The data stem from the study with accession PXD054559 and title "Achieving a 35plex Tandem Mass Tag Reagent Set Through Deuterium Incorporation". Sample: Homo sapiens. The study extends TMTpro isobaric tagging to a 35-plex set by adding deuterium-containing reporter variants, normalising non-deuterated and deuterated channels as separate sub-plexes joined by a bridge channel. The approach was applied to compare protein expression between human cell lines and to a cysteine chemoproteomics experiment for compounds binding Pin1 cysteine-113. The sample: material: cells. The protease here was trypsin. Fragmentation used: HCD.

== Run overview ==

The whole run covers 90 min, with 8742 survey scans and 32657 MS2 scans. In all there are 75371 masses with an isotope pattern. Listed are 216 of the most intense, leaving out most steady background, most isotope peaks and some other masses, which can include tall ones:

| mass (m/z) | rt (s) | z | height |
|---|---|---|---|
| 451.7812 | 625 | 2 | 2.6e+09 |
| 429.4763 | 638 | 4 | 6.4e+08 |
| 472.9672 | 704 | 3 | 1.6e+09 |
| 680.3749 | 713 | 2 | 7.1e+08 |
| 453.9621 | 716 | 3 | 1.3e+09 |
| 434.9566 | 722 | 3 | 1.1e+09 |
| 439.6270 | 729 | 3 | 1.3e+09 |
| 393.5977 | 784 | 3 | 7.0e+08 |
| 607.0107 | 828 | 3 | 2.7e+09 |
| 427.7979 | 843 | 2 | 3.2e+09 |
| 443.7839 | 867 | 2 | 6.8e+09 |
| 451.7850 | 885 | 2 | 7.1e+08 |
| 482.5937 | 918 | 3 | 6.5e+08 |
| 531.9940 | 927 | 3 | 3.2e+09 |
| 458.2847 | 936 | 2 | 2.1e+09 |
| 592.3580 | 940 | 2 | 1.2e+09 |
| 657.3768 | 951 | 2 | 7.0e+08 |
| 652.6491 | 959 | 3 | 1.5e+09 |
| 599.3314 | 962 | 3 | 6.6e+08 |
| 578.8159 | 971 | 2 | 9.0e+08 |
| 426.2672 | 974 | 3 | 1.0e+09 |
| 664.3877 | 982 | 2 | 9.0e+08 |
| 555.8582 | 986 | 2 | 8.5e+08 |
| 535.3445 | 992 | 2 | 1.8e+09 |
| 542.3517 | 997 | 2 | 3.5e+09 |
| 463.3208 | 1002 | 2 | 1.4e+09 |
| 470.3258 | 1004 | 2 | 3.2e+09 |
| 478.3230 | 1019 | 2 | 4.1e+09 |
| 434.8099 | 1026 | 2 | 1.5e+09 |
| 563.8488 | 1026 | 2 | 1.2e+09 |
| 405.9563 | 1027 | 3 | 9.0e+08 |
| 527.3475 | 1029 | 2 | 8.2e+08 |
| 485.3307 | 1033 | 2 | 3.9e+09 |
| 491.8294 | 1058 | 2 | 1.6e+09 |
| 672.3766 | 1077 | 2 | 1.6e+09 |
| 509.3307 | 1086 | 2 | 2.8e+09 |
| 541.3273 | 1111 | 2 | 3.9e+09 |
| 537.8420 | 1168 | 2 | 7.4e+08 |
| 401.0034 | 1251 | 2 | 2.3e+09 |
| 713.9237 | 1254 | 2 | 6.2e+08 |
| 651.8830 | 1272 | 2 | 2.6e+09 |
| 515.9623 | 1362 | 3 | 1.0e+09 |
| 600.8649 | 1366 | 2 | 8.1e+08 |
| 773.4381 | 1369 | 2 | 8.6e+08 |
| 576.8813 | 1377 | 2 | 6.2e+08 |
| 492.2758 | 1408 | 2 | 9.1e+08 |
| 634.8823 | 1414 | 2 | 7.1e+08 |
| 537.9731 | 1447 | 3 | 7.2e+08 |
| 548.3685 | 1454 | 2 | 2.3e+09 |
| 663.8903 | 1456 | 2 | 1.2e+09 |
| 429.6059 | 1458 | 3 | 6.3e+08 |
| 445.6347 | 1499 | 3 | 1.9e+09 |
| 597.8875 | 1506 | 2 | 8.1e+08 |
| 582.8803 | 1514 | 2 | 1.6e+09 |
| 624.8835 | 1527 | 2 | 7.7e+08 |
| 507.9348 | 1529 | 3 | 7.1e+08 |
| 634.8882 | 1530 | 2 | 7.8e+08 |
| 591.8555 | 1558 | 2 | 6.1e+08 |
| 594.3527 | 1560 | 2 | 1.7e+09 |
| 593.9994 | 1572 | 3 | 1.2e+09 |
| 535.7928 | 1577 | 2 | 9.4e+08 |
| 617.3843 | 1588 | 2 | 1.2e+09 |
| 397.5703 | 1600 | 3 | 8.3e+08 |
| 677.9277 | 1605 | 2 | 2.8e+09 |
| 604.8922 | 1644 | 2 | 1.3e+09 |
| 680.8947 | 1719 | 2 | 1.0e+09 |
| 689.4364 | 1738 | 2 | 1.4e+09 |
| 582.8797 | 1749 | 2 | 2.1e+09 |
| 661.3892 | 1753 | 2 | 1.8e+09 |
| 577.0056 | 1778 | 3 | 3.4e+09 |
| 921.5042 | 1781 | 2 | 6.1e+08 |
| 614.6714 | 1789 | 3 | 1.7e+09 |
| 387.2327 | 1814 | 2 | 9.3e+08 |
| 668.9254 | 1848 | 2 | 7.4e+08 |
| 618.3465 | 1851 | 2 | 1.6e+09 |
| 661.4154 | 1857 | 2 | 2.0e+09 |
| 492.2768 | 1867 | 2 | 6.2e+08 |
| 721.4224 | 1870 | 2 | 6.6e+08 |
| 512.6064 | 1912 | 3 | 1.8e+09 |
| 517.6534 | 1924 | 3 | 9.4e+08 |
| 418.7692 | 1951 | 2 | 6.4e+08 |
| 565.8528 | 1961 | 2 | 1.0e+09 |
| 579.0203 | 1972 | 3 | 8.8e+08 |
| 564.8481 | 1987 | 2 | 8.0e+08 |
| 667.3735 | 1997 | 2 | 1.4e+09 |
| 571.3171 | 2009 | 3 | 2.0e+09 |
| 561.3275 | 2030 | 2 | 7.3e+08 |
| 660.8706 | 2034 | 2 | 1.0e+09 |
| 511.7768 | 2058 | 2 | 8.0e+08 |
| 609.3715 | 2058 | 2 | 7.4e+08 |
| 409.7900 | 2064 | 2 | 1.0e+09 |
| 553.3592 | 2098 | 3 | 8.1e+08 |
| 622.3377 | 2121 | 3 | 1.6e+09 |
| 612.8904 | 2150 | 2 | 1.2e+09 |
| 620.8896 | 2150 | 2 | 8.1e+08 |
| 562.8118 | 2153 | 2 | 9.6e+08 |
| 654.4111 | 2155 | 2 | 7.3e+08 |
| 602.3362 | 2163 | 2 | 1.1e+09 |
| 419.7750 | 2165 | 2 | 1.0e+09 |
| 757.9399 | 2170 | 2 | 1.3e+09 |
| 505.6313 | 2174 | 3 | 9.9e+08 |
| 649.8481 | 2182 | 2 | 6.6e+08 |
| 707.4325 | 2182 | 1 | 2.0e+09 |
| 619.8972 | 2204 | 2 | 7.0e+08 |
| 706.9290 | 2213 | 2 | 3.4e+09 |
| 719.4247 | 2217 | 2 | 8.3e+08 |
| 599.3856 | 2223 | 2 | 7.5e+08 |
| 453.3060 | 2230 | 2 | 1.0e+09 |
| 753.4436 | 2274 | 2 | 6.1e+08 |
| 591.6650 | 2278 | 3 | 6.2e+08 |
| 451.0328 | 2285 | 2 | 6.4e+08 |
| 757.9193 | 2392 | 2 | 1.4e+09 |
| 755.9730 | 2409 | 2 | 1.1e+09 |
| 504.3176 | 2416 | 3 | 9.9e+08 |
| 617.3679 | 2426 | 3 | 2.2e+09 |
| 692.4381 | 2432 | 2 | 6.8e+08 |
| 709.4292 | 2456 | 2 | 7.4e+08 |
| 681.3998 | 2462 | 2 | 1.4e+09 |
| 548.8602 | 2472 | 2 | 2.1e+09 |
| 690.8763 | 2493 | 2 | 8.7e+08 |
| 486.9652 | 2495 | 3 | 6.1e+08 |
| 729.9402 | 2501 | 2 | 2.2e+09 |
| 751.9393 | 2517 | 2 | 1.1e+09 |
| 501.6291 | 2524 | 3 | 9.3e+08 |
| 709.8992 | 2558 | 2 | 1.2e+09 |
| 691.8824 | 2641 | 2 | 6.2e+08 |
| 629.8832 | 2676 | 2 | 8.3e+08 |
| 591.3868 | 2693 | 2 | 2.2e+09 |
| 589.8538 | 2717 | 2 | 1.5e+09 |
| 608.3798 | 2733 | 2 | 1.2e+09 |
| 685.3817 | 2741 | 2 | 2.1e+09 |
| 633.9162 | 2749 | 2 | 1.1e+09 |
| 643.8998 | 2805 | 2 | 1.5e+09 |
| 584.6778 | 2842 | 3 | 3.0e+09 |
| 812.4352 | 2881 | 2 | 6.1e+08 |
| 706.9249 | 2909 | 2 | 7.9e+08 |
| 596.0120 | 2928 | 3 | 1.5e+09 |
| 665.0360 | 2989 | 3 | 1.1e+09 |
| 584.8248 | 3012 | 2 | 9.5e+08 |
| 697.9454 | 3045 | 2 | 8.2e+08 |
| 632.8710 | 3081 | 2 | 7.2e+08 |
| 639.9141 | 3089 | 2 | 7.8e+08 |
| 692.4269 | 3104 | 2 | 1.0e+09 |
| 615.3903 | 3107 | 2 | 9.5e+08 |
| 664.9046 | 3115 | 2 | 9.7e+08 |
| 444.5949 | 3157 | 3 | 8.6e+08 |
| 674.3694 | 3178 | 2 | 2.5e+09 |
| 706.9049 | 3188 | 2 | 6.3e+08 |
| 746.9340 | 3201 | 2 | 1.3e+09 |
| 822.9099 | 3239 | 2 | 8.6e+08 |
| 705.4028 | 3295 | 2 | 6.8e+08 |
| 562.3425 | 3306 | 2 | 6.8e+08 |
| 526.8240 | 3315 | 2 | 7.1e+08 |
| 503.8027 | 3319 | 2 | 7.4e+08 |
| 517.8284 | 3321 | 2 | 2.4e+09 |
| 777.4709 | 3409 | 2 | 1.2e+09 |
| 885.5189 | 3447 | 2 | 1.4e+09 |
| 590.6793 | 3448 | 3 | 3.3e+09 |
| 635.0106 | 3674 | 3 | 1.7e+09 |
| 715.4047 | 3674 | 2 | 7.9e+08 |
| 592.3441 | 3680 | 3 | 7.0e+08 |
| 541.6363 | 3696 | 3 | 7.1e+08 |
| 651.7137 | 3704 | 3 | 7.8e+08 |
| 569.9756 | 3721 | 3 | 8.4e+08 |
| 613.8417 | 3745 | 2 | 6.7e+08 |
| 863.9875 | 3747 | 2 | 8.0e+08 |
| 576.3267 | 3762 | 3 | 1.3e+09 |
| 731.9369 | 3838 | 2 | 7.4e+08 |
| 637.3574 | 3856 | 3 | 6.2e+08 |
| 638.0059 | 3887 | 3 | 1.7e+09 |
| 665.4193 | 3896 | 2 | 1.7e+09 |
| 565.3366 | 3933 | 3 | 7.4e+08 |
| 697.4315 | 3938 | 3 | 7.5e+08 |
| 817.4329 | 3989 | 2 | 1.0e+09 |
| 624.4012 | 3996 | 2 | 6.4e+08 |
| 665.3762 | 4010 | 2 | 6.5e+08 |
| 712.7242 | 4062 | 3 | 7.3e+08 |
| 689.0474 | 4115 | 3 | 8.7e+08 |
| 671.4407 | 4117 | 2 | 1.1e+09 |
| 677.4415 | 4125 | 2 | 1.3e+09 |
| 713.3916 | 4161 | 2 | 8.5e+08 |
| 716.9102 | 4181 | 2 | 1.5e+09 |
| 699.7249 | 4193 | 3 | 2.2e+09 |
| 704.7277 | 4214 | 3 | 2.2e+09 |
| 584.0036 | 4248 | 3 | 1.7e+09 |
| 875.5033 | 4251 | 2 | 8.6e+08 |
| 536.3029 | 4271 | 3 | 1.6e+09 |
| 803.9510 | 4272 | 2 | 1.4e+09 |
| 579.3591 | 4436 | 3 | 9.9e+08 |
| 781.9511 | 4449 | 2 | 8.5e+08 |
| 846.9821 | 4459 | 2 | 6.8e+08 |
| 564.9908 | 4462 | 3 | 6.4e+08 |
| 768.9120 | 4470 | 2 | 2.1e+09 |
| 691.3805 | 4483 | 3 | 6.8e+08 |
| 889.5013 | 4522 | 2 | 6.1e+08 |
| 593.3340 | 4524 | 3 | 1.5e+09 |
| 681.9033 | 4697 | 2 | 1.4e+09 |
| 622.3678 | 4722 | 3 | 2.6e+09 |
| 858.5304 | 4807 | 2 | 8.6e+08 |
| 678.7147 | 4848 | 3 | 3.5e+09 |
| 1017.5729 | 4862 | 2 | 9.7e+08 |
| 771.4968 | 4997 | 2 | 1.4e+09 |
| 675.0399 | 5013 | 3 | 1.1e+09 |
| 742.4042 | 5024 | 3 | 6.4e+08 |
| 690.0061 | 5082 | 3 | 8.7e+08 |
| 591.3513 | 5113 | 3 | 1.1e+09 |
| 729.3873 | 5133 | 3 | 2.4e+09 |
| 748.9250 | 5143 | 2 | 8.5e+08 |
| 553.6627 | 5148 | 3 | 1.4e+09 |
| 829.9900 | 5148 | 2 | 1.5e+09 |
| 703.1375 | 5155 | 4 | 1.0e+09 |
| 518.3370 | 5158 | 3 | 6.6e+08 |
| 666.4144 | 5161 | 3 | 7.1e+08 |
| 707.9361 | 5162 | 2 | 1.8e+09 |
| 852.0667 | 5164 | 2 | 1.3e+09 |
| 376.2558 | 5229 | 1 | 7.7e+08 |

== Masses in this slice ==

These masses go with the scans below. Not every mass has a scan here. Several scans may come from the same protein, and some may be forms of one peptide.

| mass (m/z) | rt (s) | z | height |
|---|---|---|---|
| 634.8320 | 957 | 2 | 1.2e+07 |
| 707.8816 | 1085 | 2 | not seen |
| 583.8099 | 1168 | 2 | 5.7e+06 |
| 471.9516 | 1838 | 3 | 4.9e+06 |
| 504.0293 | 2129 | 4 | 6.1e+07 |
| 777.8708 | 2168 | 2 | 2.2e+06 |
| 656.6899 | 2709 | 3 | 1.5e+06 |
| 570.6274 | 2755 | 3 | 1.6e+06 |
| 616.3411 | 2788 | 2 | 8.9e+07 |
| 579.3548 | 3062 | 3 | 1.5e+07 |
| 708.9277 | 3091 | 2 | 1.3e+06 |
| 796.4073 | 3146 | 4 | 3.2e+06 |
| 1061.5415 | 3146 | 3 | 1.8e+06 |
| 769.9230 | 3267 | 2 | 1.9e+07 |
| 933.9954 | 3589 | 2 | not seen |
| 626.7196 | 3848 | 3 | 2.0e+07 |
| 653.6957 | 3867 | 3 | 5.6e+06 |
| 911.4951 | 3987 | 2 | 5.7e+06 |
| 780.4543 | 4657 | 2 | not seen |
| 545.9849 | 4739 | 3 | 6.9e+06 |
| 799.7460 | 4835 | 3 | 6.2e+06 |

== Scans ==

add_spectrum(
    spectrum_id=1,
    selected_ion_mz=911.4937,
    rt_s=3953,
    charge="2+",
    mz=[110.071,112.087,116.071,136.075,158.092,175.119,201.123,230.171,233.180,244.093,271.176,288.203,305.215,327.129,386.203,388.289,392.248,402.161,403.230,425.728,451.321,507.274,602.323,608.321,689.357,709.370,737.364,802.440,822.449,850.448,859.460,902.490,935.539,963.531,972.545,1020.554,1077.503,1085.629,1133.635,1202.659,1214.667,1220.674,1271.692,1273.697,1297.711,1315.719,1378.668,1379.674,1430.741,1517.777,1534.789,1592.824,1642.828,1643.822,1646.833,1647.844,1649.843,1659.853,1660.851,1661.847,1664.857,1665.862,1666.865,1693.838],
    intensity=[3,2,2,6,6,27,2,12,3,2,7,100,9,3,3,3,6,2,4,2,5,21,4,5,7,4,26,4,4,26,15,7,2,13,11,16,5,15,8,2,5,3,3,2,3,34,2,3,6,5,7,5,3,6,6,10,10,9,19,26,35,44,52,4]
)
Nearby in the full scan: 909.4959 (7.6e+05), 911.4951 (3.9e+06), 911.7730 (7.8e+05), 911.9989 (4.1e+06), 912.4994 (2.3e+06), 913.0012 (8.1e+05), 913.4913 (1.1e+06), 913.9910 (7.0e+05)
Labelled peaks: 112.09 -> imm. R-NH3, 158.09 -> y1-NH3, 175.12 -> y1, 201.12 -> int(LS), 244.09 -> int(QD), 271.18 -> y2-NH3, 288.20 -> y2, 305.22 -> intact tag, 386.20 -> y3-NH3, 392.25 -> b1, 402.16 -> int(SAQD), 403.23 -> y3, 507.27 -> b2, 602.32 -> y5, 608.32 -> b3, 689.36 -> y6, 709.37 -> a4, 737.36 -> b4, 802.44 -> y7, 822.45 -> a5, 850.45 -> b5, 859.46 -> y8, 902.49 -> p-H2O 2+, 935.54 -> a6, 963.53 -> b6, 972.55 -> y9, 1020.55 -> b7, 1085.63 -> y10, 1133.64 -> b8, 1202.66 -> b9-H2O, 1214.67 -> y11, 1220.67 -> b9, 1273.70 -> b10-H2O, 1297.71 -> y12-H2O, 1315.72 -> y12, 1430.74 -> y13, 1517.78 -> b12-NH3, 1534.79 -> b12
First choice: [TMTpro]-SDTELLGLSAQDLR
Confidence: 99%

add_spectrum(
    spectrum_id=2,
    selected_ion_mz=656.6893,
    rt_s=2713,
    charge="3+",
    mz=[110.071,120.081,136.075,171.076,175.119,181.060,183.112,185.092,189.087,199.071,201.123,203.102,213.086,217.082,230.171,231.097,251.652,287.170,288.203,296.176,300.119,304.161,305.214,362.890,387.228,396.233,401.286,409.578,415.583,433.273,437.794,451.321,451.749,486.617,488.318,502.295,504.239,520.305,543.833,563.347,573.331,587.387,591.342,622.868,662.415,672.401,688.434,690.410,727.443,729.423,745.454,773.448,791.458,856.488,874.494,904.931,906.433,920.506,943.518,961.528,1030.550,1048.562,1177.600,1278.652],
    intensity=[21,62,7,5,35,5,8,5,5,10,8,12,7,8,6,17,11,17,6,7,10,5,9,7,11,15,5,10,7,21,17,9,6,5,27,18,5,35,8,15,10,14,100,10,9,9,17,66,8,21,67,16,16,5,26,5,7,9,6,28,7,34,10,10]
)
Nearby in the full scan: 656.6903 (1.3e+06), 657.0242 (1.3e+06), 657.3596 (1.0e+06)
Labelled peaks: 175.12 -> y1, 183.11 -> int(VT-H2O), 189.09 -> int(ES-CO), 199.07 -> int(ES-H2O), 201.12 -> int(VT), 203.10 -> int(TE-CO), 213.09 -> int(TE-H2O), 217.08 -> int(ES), 231.10 -> int(TE), 288.20 -> y2, 305.21 -> intact tag, 401.29 -> y3, 433.27 -> b1, 488.32 -> y4, 502.30 -> b2-H2O, 520.31 -> b2, 563.35 -> a3, 573.33 -> b3-H2O, 587.39 -> y5, 591.34 -> b3, 662.42 -> a4, 672.40 -> b4-H2O, 688.43 -> y6, 690.41 -> b4, 727.44 -> y7-H2O, 745.45 -> y7, 773.45 -> b5-H2O, 791.46 -> b5, 856.49 -> y8-H2O, 874.49 -> y8, 920.51 -> b6, 943.52 -> y9-H2O, 961.53 -> y9, 1030.55 -> y10-H2O, 1048.56 -> y10, 1177.60 -> y11, 1278.65 -> y12
First choice: [TMTpro]-QSAVTESSEGTVSLLR
Confidence: 99%

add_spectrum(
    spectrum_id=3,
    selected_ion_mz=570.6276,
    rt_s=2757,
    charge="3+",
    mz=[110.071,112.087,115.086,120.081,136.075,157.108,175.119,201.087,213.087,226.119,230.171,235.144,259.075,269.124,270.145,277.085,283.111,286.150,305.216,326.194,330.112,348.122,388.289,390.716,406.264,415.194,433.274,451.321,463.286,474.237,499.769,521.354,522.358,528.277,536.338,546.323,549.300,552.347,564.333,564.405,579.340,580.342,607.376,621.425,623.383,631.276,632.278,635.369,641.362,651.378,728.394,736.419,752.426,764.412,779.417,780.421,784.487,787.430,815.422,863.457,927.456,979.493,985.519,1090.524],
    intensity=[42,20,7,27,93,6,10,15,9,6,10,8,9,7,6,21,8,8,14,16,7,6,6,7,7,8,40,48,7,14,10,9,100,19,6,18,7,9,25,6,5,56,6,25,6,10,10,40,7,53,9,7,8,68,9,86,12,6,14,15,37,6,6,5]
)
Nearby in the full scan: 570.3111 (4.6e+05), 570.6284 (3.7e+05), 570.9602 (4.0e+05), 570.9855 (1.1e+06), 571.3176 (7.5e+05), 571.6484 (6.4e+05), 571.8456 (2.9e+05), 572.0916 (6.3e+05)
Labelled peaks: 112.09 -> imm. R-NH3, 157.11 -> y1-H2O, 175.12 -> y1, 269.12 -> y2-NH3, 286.15 -> y2, 305.22 -> intact tag, 330.11 -> int(EMS-H2O), 348.12 -> int(EMS), 406.26 -> b1, 415.19 -> y3, 463.29 -> b2, 528.28 -> y4, 536.34 -> a3, 546.32 -> b3-H2O, 564.33 -> b3, 607.38 -> a4, 635.37 -> b4, 641.36 -> y5, 728.39 -> y6, 736.42 -> a5, 764.41 -> b5, 815.42 -> y7
First choice: [TMTpro]-TGTAEMSSILEE[Dehydrated]R
Confidence: 85%
Not ruled out: something unlisted - 15%

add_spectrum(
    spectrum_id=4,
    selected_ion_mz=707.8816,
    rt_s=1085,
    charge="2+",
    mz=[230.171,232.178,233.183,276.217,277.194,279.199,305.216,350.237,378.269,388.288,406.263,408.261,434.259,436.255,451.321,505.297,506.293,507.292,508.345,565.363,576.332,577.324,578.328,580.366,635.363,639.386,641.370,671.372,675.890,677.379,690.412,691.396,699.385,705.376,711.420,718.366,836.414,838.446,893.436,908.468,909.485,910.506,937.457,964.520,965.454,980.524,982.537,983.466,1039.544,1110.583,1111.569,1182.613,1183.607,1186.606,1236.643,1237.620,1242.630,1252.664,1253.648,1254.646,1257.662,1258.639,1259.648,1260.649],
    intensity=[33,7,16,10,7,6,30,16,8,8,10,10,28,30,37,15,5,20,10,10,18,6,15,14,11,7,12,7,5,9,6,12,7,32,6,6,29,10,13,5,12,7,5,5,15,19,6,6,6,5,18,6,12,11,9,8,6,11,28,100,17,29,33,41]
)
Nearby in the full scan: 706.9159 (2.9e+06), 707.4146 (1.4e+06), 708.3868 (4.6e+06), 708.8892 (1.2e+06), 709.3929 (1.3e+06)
Labelled peaks: 305.22 -> intact tag, 408.26 -> a1, 436.26 -> b1, 451.32 -> y1, 507.29 -> b2, 578.33 -> b3, 580.37 -> y2
First choice: [TMTpro]-MAAC[Carbamidomethyl]PEK[TMTpro]
Confidence: 90%

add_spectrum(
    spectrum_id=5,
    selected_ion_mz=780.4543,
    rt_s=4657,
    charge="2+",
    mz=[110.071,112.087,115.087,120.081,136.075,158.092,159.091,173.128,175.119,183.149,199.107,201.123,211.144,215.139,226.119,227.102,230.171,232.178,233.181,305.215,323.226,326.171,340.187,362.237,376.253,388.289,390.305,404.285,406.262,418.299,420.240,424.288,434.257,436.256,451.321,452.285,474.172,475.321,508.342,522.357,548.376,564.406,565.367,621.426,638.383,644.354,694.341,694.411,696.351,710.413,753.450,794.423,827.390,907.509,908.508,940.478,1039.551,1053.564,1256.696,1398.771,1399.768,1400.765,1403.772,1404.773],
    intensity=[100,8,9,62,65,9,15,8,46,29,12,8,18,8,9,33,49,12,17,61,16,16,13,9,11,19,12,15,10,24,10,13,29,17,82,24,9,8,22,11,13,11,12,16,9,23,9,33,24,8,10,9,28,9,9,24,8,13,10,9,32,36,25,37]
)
Labelled peaks: 305.22 -> intact tag, 436.26 -> b1, 451.32 -> y1, 522.36 -> y2, 794.42 -> b5, 907.51 -> b6, 908.51 -> b6 isotope
First choice: [TMTpro]-MMGLGLMAK[TMTpro]
Confidence: 90%

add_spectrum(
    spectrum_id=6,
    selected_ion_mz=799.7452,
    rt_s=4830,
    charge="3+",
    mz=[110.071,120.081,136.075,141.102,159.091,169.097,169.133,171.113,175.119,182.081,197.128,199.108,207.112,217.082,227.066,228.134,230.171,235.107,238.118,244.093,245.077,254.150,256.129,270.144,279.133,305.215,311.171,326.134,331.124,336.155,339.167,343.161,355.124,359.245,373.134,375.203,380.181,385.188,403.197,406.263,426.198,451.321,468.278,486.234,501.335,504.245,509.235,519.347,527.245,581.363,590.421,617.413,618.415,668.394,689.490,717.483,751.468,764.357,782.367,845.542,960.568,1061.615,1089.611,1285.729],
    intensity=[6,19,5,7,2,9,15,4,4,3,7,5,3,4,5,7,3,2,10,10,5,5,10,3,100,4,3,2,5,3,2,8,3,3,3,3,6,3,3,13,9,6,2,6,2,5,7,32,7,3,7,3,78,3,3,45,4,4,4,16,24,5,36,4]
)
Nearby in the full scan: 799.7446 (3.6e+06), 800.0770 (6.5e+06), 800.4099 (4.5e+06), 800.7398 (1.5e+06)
Labelled peaks: 120.08 -> imm. F, 136.08 -> imm. Y, 141.10 -> int(PA-CO), 169.10 -> int(PA), 169.13 -> int(PV-CO), 171.11 -> int(TP-CO), 182.08 -> y1, 197.13 -> int(PV), 199.11 -> int(TP), 207.11 -> int(SF-CO), 217.08 -> int(DT), 227.07 -> int(DE-H2O), 228.13 -> int(VQ), 235.11 -> int(SF), 238.12 -> int(PAS-H2O), 244.09 -> int(QD), 245.08 -> int(DE), 254.15 -> int(PVG), 256.13 -> int(PAS), 270.14 -> int(TPA), 279.13 -> y2, 305.22 -> intact tag, 311.17 -> int(PVGG), 331.12 -> int(GGDT), 336.16 -> int(SFT), 343.16 -> int(VQD), 355.12 -> int(QDE-H2O), 373.13 -> int(QDE), 380.18 -> y3, 403.20 -> int(PASF), 406.26 -> b1, 426.20 -> int(PVGGD), 501.34 -> b2-H2O, 504.25 -> int(PASFT), 509.24 -> y4-H2O, 519.35 -> b2, 527.25 -> y4, 590.42 -> a3, 618.42 -> b3, 689.49 -> a4, 717.48 -> b4, 764.36 -> y7-H2O, 782.37 -> y7, 845.54 -> b5, 960.57 -> b6, 1061.62 -> a7, 1089.61 -> b7, 1285.73 -> b9
First choice: [TMTpro]-TLVVQDEPVGGDTPASFTPY
Confidence: 99%

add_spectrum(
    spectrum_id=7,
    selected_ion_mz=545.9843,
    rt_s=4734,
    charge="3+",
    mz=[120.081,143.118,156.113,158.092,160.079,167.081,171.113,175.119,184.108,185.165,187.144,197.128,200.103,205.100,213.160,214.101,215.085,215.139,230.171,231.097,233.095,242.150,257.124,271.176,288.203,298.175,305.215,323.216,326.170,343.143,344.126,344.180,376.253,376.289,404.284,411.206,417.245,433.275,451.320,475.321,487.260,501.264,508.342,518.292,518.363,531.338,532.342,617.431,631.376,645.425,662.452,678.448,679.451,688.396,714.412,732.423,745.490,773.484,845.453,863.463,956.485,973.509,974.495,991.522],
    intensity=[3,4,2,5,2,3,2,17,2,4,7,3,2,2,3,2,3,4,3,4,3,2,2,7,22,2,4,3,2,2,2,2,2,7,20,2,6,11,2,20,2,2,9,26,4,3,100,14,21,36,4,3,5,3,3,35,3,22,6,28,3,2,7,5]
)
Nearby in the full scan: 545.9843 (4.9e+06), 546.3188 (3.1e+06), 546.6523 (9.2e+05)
Labelled peaks: 143.12 -> int(GL-CO), 158.09 -> y1-NH3, 171.11 -> int(GL), 175.12 -> y1, 187.14 -> int(TL-CO), 197.13 -> int(TL-H2O), 205.10 -> int(MT-CO), 215.09 -> int(MT-H2O), 215.14 -> int(TL), 231.10 -> int(TE), 233.10 -> int(MT), 242.15 -> int(LQ), 271.18 -> y2-NH3, 288.20 -> y2, 305.22 -> intact tag, 326.17 -> int(LTE-H2O), 344.18 -> int(LTE), 376.29 -> a1, 404.28 -> b1, 417.25 -> y3, 475.32 -> b2, 487.26 -> y8-H2O 2+, 501.26 -> y4-NH3, 518.29 -> y4, 532.34 -> b3, 617.43 -> a4, 631.38 -> y5, 645.43 -> b4, 714.41 -> y6-H2O, 732.42 -> y6, 745.49 -> a5, 773.48 -> b5, 845.45 -> y7-H2O, 863.46 -> y7, 973.51 -> y8-H2O, 974.50 -> y8-NH3, 991.52 -> y8
First choice: [TMTpro]-VAGLQMTLTELR
Confidence: 99%

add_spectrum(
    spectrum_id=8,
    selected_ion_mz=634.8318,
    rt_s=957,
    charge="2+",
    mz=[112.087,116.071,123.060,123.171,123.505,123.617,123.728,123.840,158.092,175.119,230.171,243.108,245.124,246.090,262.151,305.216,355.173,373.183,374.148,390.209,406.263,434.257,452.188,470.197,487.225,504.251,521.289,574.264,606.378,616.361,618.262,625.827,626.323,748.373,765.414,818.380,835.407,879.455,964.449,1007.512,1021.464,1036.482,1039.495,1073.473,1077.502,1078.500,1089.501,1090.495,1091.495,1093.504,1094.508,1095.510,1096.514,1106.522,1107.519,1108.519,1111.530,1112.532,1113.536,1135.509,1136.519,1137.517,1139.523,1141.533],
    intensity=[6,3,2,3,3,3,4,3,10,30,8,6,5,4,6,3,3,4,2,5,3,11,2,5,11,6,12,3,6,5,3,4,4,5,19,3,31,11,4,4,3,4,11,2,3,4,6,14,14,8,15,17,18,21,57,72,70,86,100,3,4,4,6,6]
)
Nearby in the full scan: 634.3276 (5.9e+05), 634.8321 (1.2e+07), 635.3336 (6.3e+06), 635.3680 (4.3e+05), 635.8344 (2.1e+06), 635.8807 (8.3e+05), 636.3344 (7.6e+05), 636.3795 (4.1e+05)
Labelled peaks: 112.09 -> imm. R-NH3, 158.09 -> y1-NH3, 175.12 -> y1, 245.12 -> y2-NH3, 262.15 -> y2, 305.22 -> intact tag, 373.18 -> y3-NH3, 374.15 -> int(MNQ), 390.21 -> y3, 406.26 -> a1, 434.26 -> b1, 487.23 -> y4-NH3, 504.25 -> y4, 521.29 -> b2, 606.38 -> a3, 616.36 -> b3-H2O, 618.26 -> y5-NH3, 625.83 -> p-H2O 2+, 626.32 -> p-NH3 2+, 748.37 -> y6, 765.41 -> b4, 818.38 -> y7-NH3, 835.41 -> y7, 879.46 -> b5, 1007.51 -> b6
First choice: [TMTpro]-ESLMNQSR
Confidence: 99%

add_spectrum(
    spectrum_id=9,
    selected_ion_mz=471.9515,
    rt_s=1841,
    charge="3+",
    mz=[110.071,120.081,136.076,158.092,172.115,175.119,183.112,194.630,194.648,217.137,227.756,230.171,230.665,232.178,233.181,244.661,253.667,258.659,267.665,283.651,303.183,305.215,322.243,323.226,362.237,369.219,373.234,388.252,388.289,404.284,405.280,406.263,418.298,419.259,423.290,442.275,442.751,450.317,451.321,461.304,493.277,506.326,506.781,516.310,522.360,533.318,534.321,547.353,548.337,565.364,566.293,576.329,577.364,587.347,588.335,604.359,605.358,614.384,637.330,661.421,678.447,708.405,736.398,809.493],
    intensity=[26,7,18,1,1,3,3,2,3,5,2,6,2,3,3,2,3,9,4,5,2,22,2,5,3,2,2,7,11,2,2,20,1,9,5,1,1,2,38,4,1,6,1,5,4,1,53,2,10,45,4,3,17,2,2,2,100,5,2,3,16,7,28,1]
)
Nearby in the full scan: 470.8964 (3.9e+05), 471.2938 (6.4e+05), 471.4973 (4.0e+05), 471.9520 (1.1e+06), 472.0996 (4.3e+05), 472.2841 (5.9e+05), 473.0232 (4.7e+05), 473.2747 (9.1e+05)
Labelled peaks: 305.22 -> intact tag, 406.26 -> b1, 451.32 -> y1, 506.33 -> a2, 516.31 -> b2-H2O, 534.32 -> b2, 547.35 -> y2-H2O, 548.34 -> y2-NH3, 565.36 -> y2, 577.36 -> a3, 587.35 -> b3-H2O, 588.34 -> b3-NH3, 605.36 -> b3, 661.42 -> y3-NH3, 678.45 -> y3, 708.41 -> a4, 736.40 -> b4, 809.49 -> y4
First choice: [TMTpro]-TQAMLNK[TMTpro]
Confidence: 99%

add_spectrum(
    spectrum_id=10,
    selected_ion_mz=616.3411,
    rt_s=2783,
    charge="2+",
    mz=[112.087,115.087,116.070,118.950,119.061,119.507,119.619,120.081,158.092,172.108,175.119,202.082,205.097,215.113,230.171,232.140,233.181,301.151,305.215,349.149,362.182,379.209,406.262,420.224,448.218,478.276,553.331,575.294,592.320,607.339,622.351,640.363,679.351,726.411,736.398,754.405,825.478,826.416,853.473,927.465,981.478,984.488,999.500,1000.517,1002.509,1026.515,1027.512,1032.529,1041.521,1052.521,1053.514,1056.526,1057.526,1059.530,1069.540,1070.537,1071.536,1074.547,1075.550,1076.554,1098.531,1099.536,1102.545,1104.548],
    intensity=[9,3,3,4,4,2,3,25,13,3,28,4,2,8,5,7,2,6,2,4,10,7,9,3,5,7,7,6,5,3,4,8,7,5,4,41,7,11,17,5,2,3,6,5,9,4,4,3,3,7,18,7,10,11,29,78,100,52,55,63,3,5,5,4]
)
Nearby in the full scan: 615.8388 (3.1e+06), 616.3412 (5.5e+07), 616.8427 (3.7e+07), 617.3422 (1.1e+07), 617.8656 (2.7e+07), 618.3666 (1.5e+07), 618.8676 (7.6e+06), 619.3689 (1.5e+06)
Labelled peaks: 112.09 -> imm. R-NH3, 120.08 -> imm. F, 158.09 -> y1-NH3, 175.12 -> y1, 215.11 -> y2-NH3, 232.14 -> y2, 301.15 -> int(SNV), 305.22 -> intact tag, 349.15 -> int(FSN), 362.18 -> y3-NH3, 379.21 -> y3, 406.26 -> b1, 448.22 -> int(FSNV), 478.28 -> y4, 553.33 -> b2, 575.29 -> y5-NH3, 592.32 -> y5, 607.34 -> p-H2O 2+, 622.35 -> b3-H2O, 640.36 -> b3, 679.35 -> y6, 726.41 -> a4, 736.40 -> b4-H2O, 754.41 -> b4, 825.48 -> a5, 826.42 -> y7, 853.47 -> b5
First choice: [TMTpro]-TFSNVFGR
Confidence: 99%

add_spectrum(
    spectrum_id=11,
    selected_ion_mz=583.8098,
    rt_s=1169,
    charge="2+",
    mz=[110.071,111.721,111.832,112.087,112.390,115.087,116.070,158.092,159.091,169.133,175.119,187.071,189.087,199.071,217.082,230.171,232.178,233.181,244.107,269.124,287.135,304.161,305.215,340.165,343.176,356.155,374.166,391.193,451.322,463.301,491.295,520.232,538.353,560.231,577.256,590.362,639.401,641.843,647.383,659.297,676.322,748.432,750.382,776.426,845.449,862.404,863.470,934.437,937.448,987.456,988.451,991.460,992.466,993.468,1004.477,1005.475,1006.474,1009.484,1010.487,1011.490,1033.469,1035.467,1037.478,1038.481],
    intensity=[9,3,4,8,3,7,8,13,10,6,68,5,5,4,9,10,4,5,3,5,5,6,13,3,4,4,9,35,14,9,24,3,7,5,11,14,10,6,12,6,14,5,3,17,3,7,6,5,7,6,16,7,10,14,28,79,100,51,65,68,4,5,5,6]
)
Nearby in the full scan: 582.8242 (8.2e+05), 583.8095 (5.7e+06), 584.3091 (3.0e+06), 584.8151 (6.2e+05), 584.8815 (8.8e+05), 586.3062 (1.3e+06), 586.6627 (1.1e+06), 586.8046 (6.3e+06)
Labelled peaks: 112.09 -> imm. R-NH3, 158.09 -> y1-NH3, 159.09 -> imm. W, 175.12 -> y1, 287.14 -> y2-NH3, 304.16 -> y2, 305.22 -> intact tag, 374.17 -> y3-NH3, 391.19 -> y3, 463.30 -> a1, 491.30 -> b1, 520.23 -> y4, 560.23 -> y5-NH3, 577.26 -> y5, 590.36 -> b2, 647.38 -> b3, 659.30 -> y6-NH3, 676.32 -> y6, 748.43 -> a4, 776.43 -> b4, 845.45 -> b5-H2O
First choice: [TMTpro]-WVGESER
Confidence: 99%

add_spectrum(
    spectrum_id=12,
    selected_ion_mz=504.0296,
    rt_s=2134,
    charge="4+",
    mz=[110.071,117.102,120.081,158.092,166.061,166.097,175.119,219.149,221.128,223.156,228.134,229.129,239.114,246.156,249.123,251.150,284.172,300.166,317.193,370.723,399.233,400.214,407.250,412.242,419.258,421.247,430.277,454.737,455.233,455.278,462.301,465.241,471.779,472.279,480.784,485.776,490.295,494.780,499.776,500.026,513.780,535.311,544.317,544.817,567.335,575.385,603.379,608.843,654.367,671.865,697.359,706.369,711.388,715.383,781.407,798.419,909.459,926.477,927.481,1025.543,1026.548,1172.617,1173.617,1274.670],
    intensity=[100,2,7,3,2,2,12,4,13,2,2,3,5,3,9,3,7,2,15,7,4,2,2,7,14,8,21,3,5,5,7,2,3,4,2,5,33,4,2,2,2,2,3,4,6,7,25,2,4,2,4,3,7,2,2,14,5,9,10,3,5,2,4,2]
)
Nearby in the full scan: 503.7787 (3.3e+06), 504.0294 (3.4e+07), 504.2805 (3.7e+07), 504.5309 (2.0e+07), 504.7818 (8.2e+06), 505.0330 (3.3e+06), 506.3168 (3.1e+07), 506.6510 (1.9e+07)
Labelled peaks: 110.07 -> imm. H, 120.08 -> imm. F, 158.09 -> y1-NH3, 175.12 -> y1, 221.13 -> int(TF-CO), 223.16 -> int(IH-CO), 228.13 -> int(VQ), 229.13 -> y2-NH3, 239.11 -> int(HT), 246.16 -> y2, 249.12 -> int(TF), 251.15 -> int(IH), 284.17 -> y5 2+, 300.17 -> y3-NH3, 317.19 -> y3, 370.72 -> b4 2+, 412.24 -> b5-H2O 2+, 419.26 -> b1, 421.25 -> b5 2+, 430.28 -> y4, 454.74 -> y9-H2O 2+, 455.23 -> y9-NH3 2+, 462.30 -> a2, 472.28 -> b2-H2O, 485.78 -> b6-H2O 2+, 490.30 -> b2, 494.78 -> b6 2+, 499.78 -> p-NH3 4+, 500.03 -> p-NH3 4+ isotope, 535.31 -> b7-H2O 2+, 544.32 -> b7 2+, 567.34 -> y5, 575.39 -> a3, 603.38 -> b3, 654.37 -> y6, 671.87 -> b10-NH3 2+, 697.36 -> y13-NH3 2+, 711.39 -> y7, 798.42 -> y8, 909.46 -> y9-NH3, 926.48 -> y9, 927.48 -> y9 isotope, 1025.54 -> y10, 1172.62 -> y11
First choice: [TMTpro]-NAIHTFVQSGSHLAAR
Confidence: 99%

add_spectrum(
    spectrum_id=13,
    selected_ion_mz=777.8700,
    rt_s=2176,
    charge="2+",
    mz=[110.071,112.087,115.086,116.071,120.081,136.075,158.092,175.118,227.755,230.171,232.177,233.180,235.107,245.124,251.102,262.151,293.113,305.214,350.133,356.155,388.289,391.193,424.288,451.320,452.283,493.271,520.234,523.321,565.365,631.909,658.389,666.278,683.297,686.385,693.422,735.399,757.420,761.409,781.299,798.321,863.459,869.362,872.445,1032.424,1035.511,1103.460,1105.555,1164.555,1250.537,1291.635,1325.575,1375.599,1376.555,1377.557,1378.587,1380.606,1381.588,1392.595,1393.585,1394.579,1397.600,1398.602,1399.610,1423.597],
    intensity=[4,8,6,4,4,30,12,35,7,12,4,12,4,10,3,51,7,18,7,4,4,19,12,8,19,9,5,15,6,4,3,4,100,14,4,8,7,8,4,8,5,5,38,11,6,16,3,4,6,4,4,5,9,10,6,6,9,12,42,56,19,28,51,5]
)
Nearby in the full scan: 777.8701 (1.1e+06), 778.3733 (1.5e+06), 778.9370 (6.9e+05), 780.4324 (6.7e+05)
Labelled peaks: 112.09 -> imm. R-NH3, 120.08 -> imm. F, 136.08 -> imm. Y, 158.09 -> y1-NH3, 175.12 -> y1, 235.11 -> int(AY), 245.12 -> y2-NH3, 262.15 -> y2, 293.11 -> int(YE), 305.21 -> intact tag, 350.13 -> int(YAD), 391.19 -> y3, 424.29 -> a1, 452.28 -> b1, 520.23 -> y4, 523.32 -> b2, 658.39 -> a3, 666.28 -> y5-NH3, 683.30 -> y5, 686.39 -> b3, 757.42 -> b4, 781.30 -> y6-NH3, 798.32 -> y6, 869.36 -> y7, 872.45 -> b5, 1032.42 -> y8, 1035.51 -> b6, 1103.46 -> y9, 1164.56 -> b7
First choice: [TMTpro]-FAYADYEESR
Confidence: 99%

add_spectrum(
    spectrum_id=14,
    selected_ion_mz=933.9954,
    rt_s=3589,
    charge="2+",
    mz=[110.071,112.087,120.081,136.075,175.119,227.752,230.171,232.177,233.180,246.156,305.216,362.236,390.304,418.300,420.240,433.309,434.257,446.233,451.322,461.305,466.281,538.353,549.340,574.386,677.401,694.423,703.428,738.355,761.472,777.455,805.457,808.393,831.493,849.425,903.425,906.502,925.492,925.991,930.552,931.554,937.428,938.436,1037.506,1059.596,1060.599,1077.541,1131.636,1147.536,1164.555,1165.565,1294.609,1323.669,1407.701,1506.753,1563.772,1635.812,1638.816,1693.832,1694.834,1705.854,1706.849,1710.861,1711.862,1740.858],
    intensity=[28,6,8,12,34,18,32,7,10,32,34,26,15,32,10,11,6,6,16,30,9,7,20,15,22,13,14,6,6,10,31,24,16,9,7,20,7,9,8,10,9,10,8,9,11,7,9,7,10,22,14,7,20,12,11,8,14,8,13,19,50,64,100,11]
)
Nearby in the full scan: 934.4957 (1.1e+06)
Labelled peaks: 112.09 -> imm. R-NH3, 136.08 -> imm. Y, 175.12 -> y1, 246.16 -> y2, 305.22 -> intact tag, 362.24 -> b1, 433.31 -> a2, 446.23 -> y4, 461.31 -> b2, 574.39 -> b3, 703.43 -> b4, 808.39 -> y7, 831.49 -> b5, 925.49 -> p-NH3 2+, 925.99 -> p-NH3 2+ isotope, 930.55 -> b6, 937.43 -> y8, 938.44 -> y8 isotope, 1059.60 -> b7, 1060.60 -> b7 isotope, 1147.54 -> y10-NH3, 1164.56 -> y10
First choice: [TMTpro]-GVLEQVEAYQAEAR
Confidence: 99%

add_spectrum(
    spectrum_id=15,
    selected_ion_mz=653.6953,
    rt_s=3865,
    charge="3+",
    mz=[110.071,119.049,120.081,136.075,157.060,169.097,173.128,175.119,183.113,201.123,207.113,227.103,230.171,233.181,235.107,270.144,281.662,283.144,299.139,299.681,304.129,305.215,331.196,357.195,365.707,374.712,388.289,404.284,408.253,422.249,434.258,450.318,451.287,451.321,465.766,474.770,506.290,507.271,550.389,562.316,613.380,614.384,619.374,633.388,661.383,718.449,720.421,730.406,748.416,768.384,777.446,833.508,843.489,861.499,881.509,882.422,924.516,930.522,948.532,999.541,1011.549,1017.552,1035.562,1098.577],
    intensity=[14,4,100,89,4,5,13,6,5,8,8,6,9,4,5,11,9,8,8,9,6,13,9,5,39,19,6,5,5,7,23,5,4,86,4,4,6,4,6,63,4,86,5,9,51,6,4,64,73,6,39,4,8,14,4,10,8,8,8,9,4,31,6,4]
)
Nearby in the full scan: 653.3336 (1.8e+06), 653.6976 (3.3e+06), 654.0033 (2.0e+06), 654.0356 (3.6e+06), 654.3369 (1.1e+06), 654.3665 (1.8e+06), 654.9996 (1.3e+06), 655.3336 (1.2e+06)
Labelled peaks: 120.08 -> imm. F, 136.08 -> imm. Y, 173.13 -> int(SI-CO), 183.11 -> int(SI-H2O), 201.12 -> int(SI), 207.11 -> int(SF-CO), 235.11 -> int(SF), 305.22 -> intact tag, 434.26 -> b1, 451.32 -> y1, 562.32 -> b2, 614.38 -> y2, 633.39 -> a3, 661.38 -> b3, 720.42 -> a4, 730.41 -> b4-H2O, 748.42 -> b4, 777.45 -> y3, 833.51 -> a5, 843.49 -> b5-H2O, 861.50 -> b5, 924.52 -> y4, 930.52 -> b6-H2O, 948.53 -> b6, 1011.55 -> y5, 1017.55 -> b7-H2O, 1035.56 -> b7, 1098.58 -> y6
First choice: [TMTpro]-EQVSISSFYYK[TMTpro]
Confidence: 99%

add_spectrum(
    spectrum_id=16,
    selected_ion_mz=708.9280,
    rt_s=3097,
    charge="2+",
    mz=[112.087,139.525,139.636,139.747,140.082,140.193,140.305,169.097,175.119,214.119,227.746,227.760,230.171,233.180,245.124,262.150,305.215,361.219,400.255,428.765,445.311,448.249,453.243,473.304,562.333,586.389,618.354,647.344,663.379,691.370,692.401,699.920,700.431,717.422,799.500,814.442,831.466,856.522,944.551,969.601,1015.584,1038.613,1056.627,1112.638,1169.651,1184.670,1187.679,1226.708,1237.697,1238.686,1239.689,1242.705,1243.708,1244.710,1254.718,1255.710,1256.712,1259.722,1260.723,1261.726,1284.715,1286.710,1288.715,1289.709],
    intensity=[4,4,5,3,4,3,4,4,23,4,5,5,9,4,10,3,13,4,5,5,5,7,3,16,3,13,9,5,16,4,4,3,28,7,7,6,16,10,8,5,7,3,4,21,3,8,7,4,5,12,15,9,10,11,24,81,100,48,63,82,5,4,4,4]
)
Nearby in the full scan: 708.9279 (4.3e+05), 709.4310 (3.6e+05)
Labelled peaks: 112.09 -> imm. R-NH3, 175.12 -> y1, 245.12 -> y2-NH3, 262.15 -> y2, 305.22 -> intact tag, 361.22 -> y3, 445.31 -> a2, 448.25 -> y4, 473.30 -> b2, 586.39 -> b3, 618.35 -> y6, 699.92 -> p-H2O 2+, 700.43 -> b4, 717.42 -> y7, 799.50 -> b5, 814.44 -> y8-NH3, 831.47 -> y8, 856.52 -> b6, 944.55 -> y9, 969.60 -> b7, 1015.58 -> y10, 1038.61 -> b8-H2O, 1056.63 -> b8
First choice: [TMTpro]-PAINVGLSVSR
Confidence: 99%

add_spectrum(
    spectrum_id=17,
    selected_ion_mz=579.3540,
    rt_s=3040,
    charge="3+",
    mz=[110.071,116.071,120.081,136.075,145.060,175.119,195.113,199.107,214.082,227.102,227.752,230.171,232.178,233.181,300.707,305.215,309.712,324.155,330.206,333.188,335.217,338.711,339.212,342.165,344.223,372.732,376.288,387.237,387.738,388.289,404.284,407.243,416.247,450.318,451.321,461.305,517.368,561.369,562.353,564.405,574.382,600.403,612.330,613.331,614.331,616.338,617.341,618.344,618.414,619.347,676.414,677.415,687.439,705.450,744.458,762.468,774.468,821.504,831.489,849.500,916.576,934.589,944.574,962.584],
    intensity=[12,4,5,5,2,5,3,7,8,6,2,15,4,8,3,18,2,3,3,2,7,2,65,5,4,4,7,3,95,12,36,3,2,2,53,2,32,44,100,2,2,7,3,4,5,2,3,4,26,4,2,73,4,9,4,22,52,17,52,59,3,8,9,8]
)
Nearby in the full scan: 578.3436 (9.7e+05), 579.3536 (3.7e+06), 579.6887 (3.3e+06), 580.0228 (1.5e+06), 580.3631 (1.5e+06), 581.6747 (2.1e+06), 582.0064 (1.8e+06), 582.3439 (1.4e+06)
Labelled peaks: 145.06 -> int(SG), 195.11 -> int(PP), 199.11 -> int(PE-CO), 227.10 -> int(PE), 305.22 -> intact tag, 324.16 -> int(PPE), 330.21 -> y3-H2O 2+, 339.21 -> y3 2+, 376.29 -> a1, 387.74 -> y4 2+, 404.28 -> b1, 451.32 -> y1, 517.37 -> b2, 562.35 -> y2-H2O, 600.40 -> b3-H2O, 618.41 -> b3, 677.42 -> y3, 687.44 -> b4-H2O, 705.45 -> b4, 744.46 -> b5-H2O, 762.47 -> b5, 774.47 -> y4, 821.50 -> a6, 831.49 -> b6-H2O, 849.50 -> b6, 934.59 -> a7, 944.57 -> b7-H2O, 962.58 -> b7
First choice: [TMTpro]-VLTSGSLPPEK[TMTpro]
Confidence: 99%

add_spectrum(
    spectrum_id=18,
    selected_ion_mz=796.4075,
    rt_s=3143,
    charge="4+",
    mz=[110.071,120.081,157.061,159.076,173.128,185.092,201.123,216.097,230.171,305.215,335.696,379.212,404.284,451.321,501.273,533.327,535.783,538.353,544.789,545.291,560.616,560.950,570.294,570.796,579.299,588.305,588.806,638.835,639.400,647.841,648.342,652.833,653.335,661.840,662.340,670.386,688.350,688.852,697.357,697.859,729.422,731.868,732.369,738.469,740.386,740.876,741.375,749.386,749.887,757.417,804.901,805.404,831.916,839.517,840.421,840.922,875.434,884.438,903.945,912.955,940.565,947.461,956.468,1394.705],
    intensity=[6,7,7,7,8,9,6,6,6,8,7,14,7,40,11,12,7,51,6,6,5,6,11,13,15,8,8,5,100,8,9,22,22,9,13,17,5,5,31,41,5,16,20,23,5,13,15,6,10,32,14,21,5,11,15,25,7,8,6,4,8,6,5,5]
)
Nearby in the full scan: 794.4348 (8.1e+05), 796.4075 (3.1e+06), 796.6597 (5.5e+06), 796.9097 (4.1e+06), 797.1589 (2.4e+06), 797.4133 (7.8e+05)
Labelled peaks: 110.07 -> imm. H, 120.08 -> imm. F, 159.08 -> int(AS), 173.13 -> int(TV-CO), 185.09 -> int(SP), 201.12 -> int(TV), 216.10 -> int(SQ), 305.22 -> intact tag, 335.70 -> b3 2+, 379.21 -> b4 2+, 404.28 -> b1, 451.32 -> y1, 501.27 -> b6 2+, 533.33 -> b2, 535.78 -> b7-H2O 2+, 538.35 -> y2, 544.79 -> b7 2+, 545.29 -> b7 2+ isotope, 579.30 -> b8-H2O 2+, 588.31 -> b8 2+, 588.81 -> b8 2+ isotope, 639.40 -> y3, 652.83 -> b9-H2O 2+, 653.34 -> b9-H2O 2+ isotope, 661.84 -> b9 2+, 662.34 -> b9 2+ isotope, 670.39 -> b3, 688.35 -> b10-H2O 2+, 688.85 -> b10-H2O 2+ isotope, 697.36 -> b10 2+, 697.86 -> b10 2+ isotope, 729.42 -> a4, 731.87 -> b11-H2O 2+, 732.37 -> b11-H2O 2+ isotope, 738.47 -> y4, 740.88 -> b11 2+, 741.38 -> b11 2+ isotope, 757.42 -> b4, 804.90 -> b12 2+, 805.40 -> b12 2+ isotope, 831.92 -> b13-NH3 2+, 839.52 -> y5, 840.42 -> b13 2+, 840.92 -> b13 2+ isotope, 875.43 -> b14-NH3 2+, 940.57 -> y6, 947.46 -> b16-NH3 2+
First choice: [TMTpro]-VEHSPFSSFASQASGSSSSATTVTSK[TMTpro]
Confidence: 99%

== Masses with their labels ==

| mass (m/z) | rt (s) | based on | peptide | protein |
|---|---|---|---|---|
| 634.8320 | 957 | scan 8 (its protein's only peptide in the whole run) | [TMTpro]-ESLMNQSR | COMMD1 (rests on one peptide) |
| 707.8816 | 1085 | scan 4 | [TMTpro]-MAAC[Carbamidomethyl]PEK[TMTpro] | KDM5C |
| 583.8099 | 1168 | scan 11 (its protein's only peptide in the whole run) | [TMTpro]-WVGESER | ATAD2 (or a close relative) (rests on one peptide) |
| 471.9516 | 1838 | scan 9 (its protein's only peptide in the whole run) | [TMTpro]-TQAMLNK[TMTpro] | BICRA (or a close relative) (rests on one peptide) |
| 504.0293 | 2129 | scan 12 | [TMTpro]-NAIHTFVQSGSHLAAR | CAT |
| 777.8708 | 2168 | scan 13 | [TMTpro]-FAYADYEESR | CSTF3 |
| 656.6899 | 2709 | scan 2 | [TMTpro]-QSAVTESSEGTVSLLR | TERF1 |
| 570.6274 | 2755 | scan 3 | [TMTpro]-TGTAEMSSILEE[Dehydrated]R | ATP5F1A |
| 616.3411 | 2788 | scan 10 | [TMTpro]-TFSNVFGR | KDM3B |
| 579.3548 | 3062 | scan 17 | [TMTpro]-VLTSGSLPPEK[TMTpro] | CSTF3 |
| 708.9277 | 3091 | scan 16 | [TMTpro]-PAINVGLSVSR | ATP5F1A |
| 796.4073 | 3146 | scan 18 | [TMTpro]-VEHSPFSSFASQASGSSSSATTVTSK[TMTpro] | KDM3B |
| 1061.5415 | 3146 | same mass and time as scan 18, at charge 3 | [TMTpro]-VEHSPFSSFASQASGSSSSATTVTSK[TMTpro] | KDM3B |
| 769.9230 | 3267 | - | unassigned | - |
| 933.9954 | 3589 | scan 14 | [TMTpro]-GVLEQVEAYQAEAR | KDM5C |
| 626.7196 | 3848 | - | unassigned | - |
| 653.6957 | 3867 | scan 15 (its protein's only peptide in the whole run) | [TMTpro]-EQVSISSFYYK[TMTpro] | WDR59 (rests on one peptide) |
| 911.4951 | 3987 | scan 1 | [TMTpro]-SDTELLGLSAQDLR | KDM5C |
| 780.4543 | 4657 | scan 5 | [TMTpro]-MMGLGLMAK[TMTpro] | KDM5C (or a close relative) |
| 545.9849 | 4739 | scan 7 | [TMTpro]-VAGLQMTLTELR | KDM5C |
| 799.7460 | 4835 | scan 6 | [TMTpro]-TLVVQDEPVGGDTPASFTPY | KDM3B |

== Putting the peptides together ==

- Scans 1, 4, 5, 7 and 14: 5 peptides of Lysine-specific demethylase 5C (KDM5C, P41229). These scans cover residues 245-253, 651-657, 843-854, 875-888 and 1128-1141 of its 1560 residues. 1 of the peptides could also come from a close relative.
- Scans 3 and 16: 2 peptides of ATP synthase F(1) complex subunit alpha, mitochondrial (ATP5F1A, P25705). These scans cover residues 46-58 and 406-416 of its 553 residues.
- Scans 6, 10 and 18: 3 peptides of Lysine-specific demethylase 3B (KDM3B, Q7LBC6). These scans cover residues 366-385, 644-669 and 764-771 of its 1761 residues.
- Scans 13 and 17: 2 peptides of Cleavage stimulation factor subunit 3 (CSTF3, Q12996). These scans cover residues 344-353 and 470-480 of its 717 residues.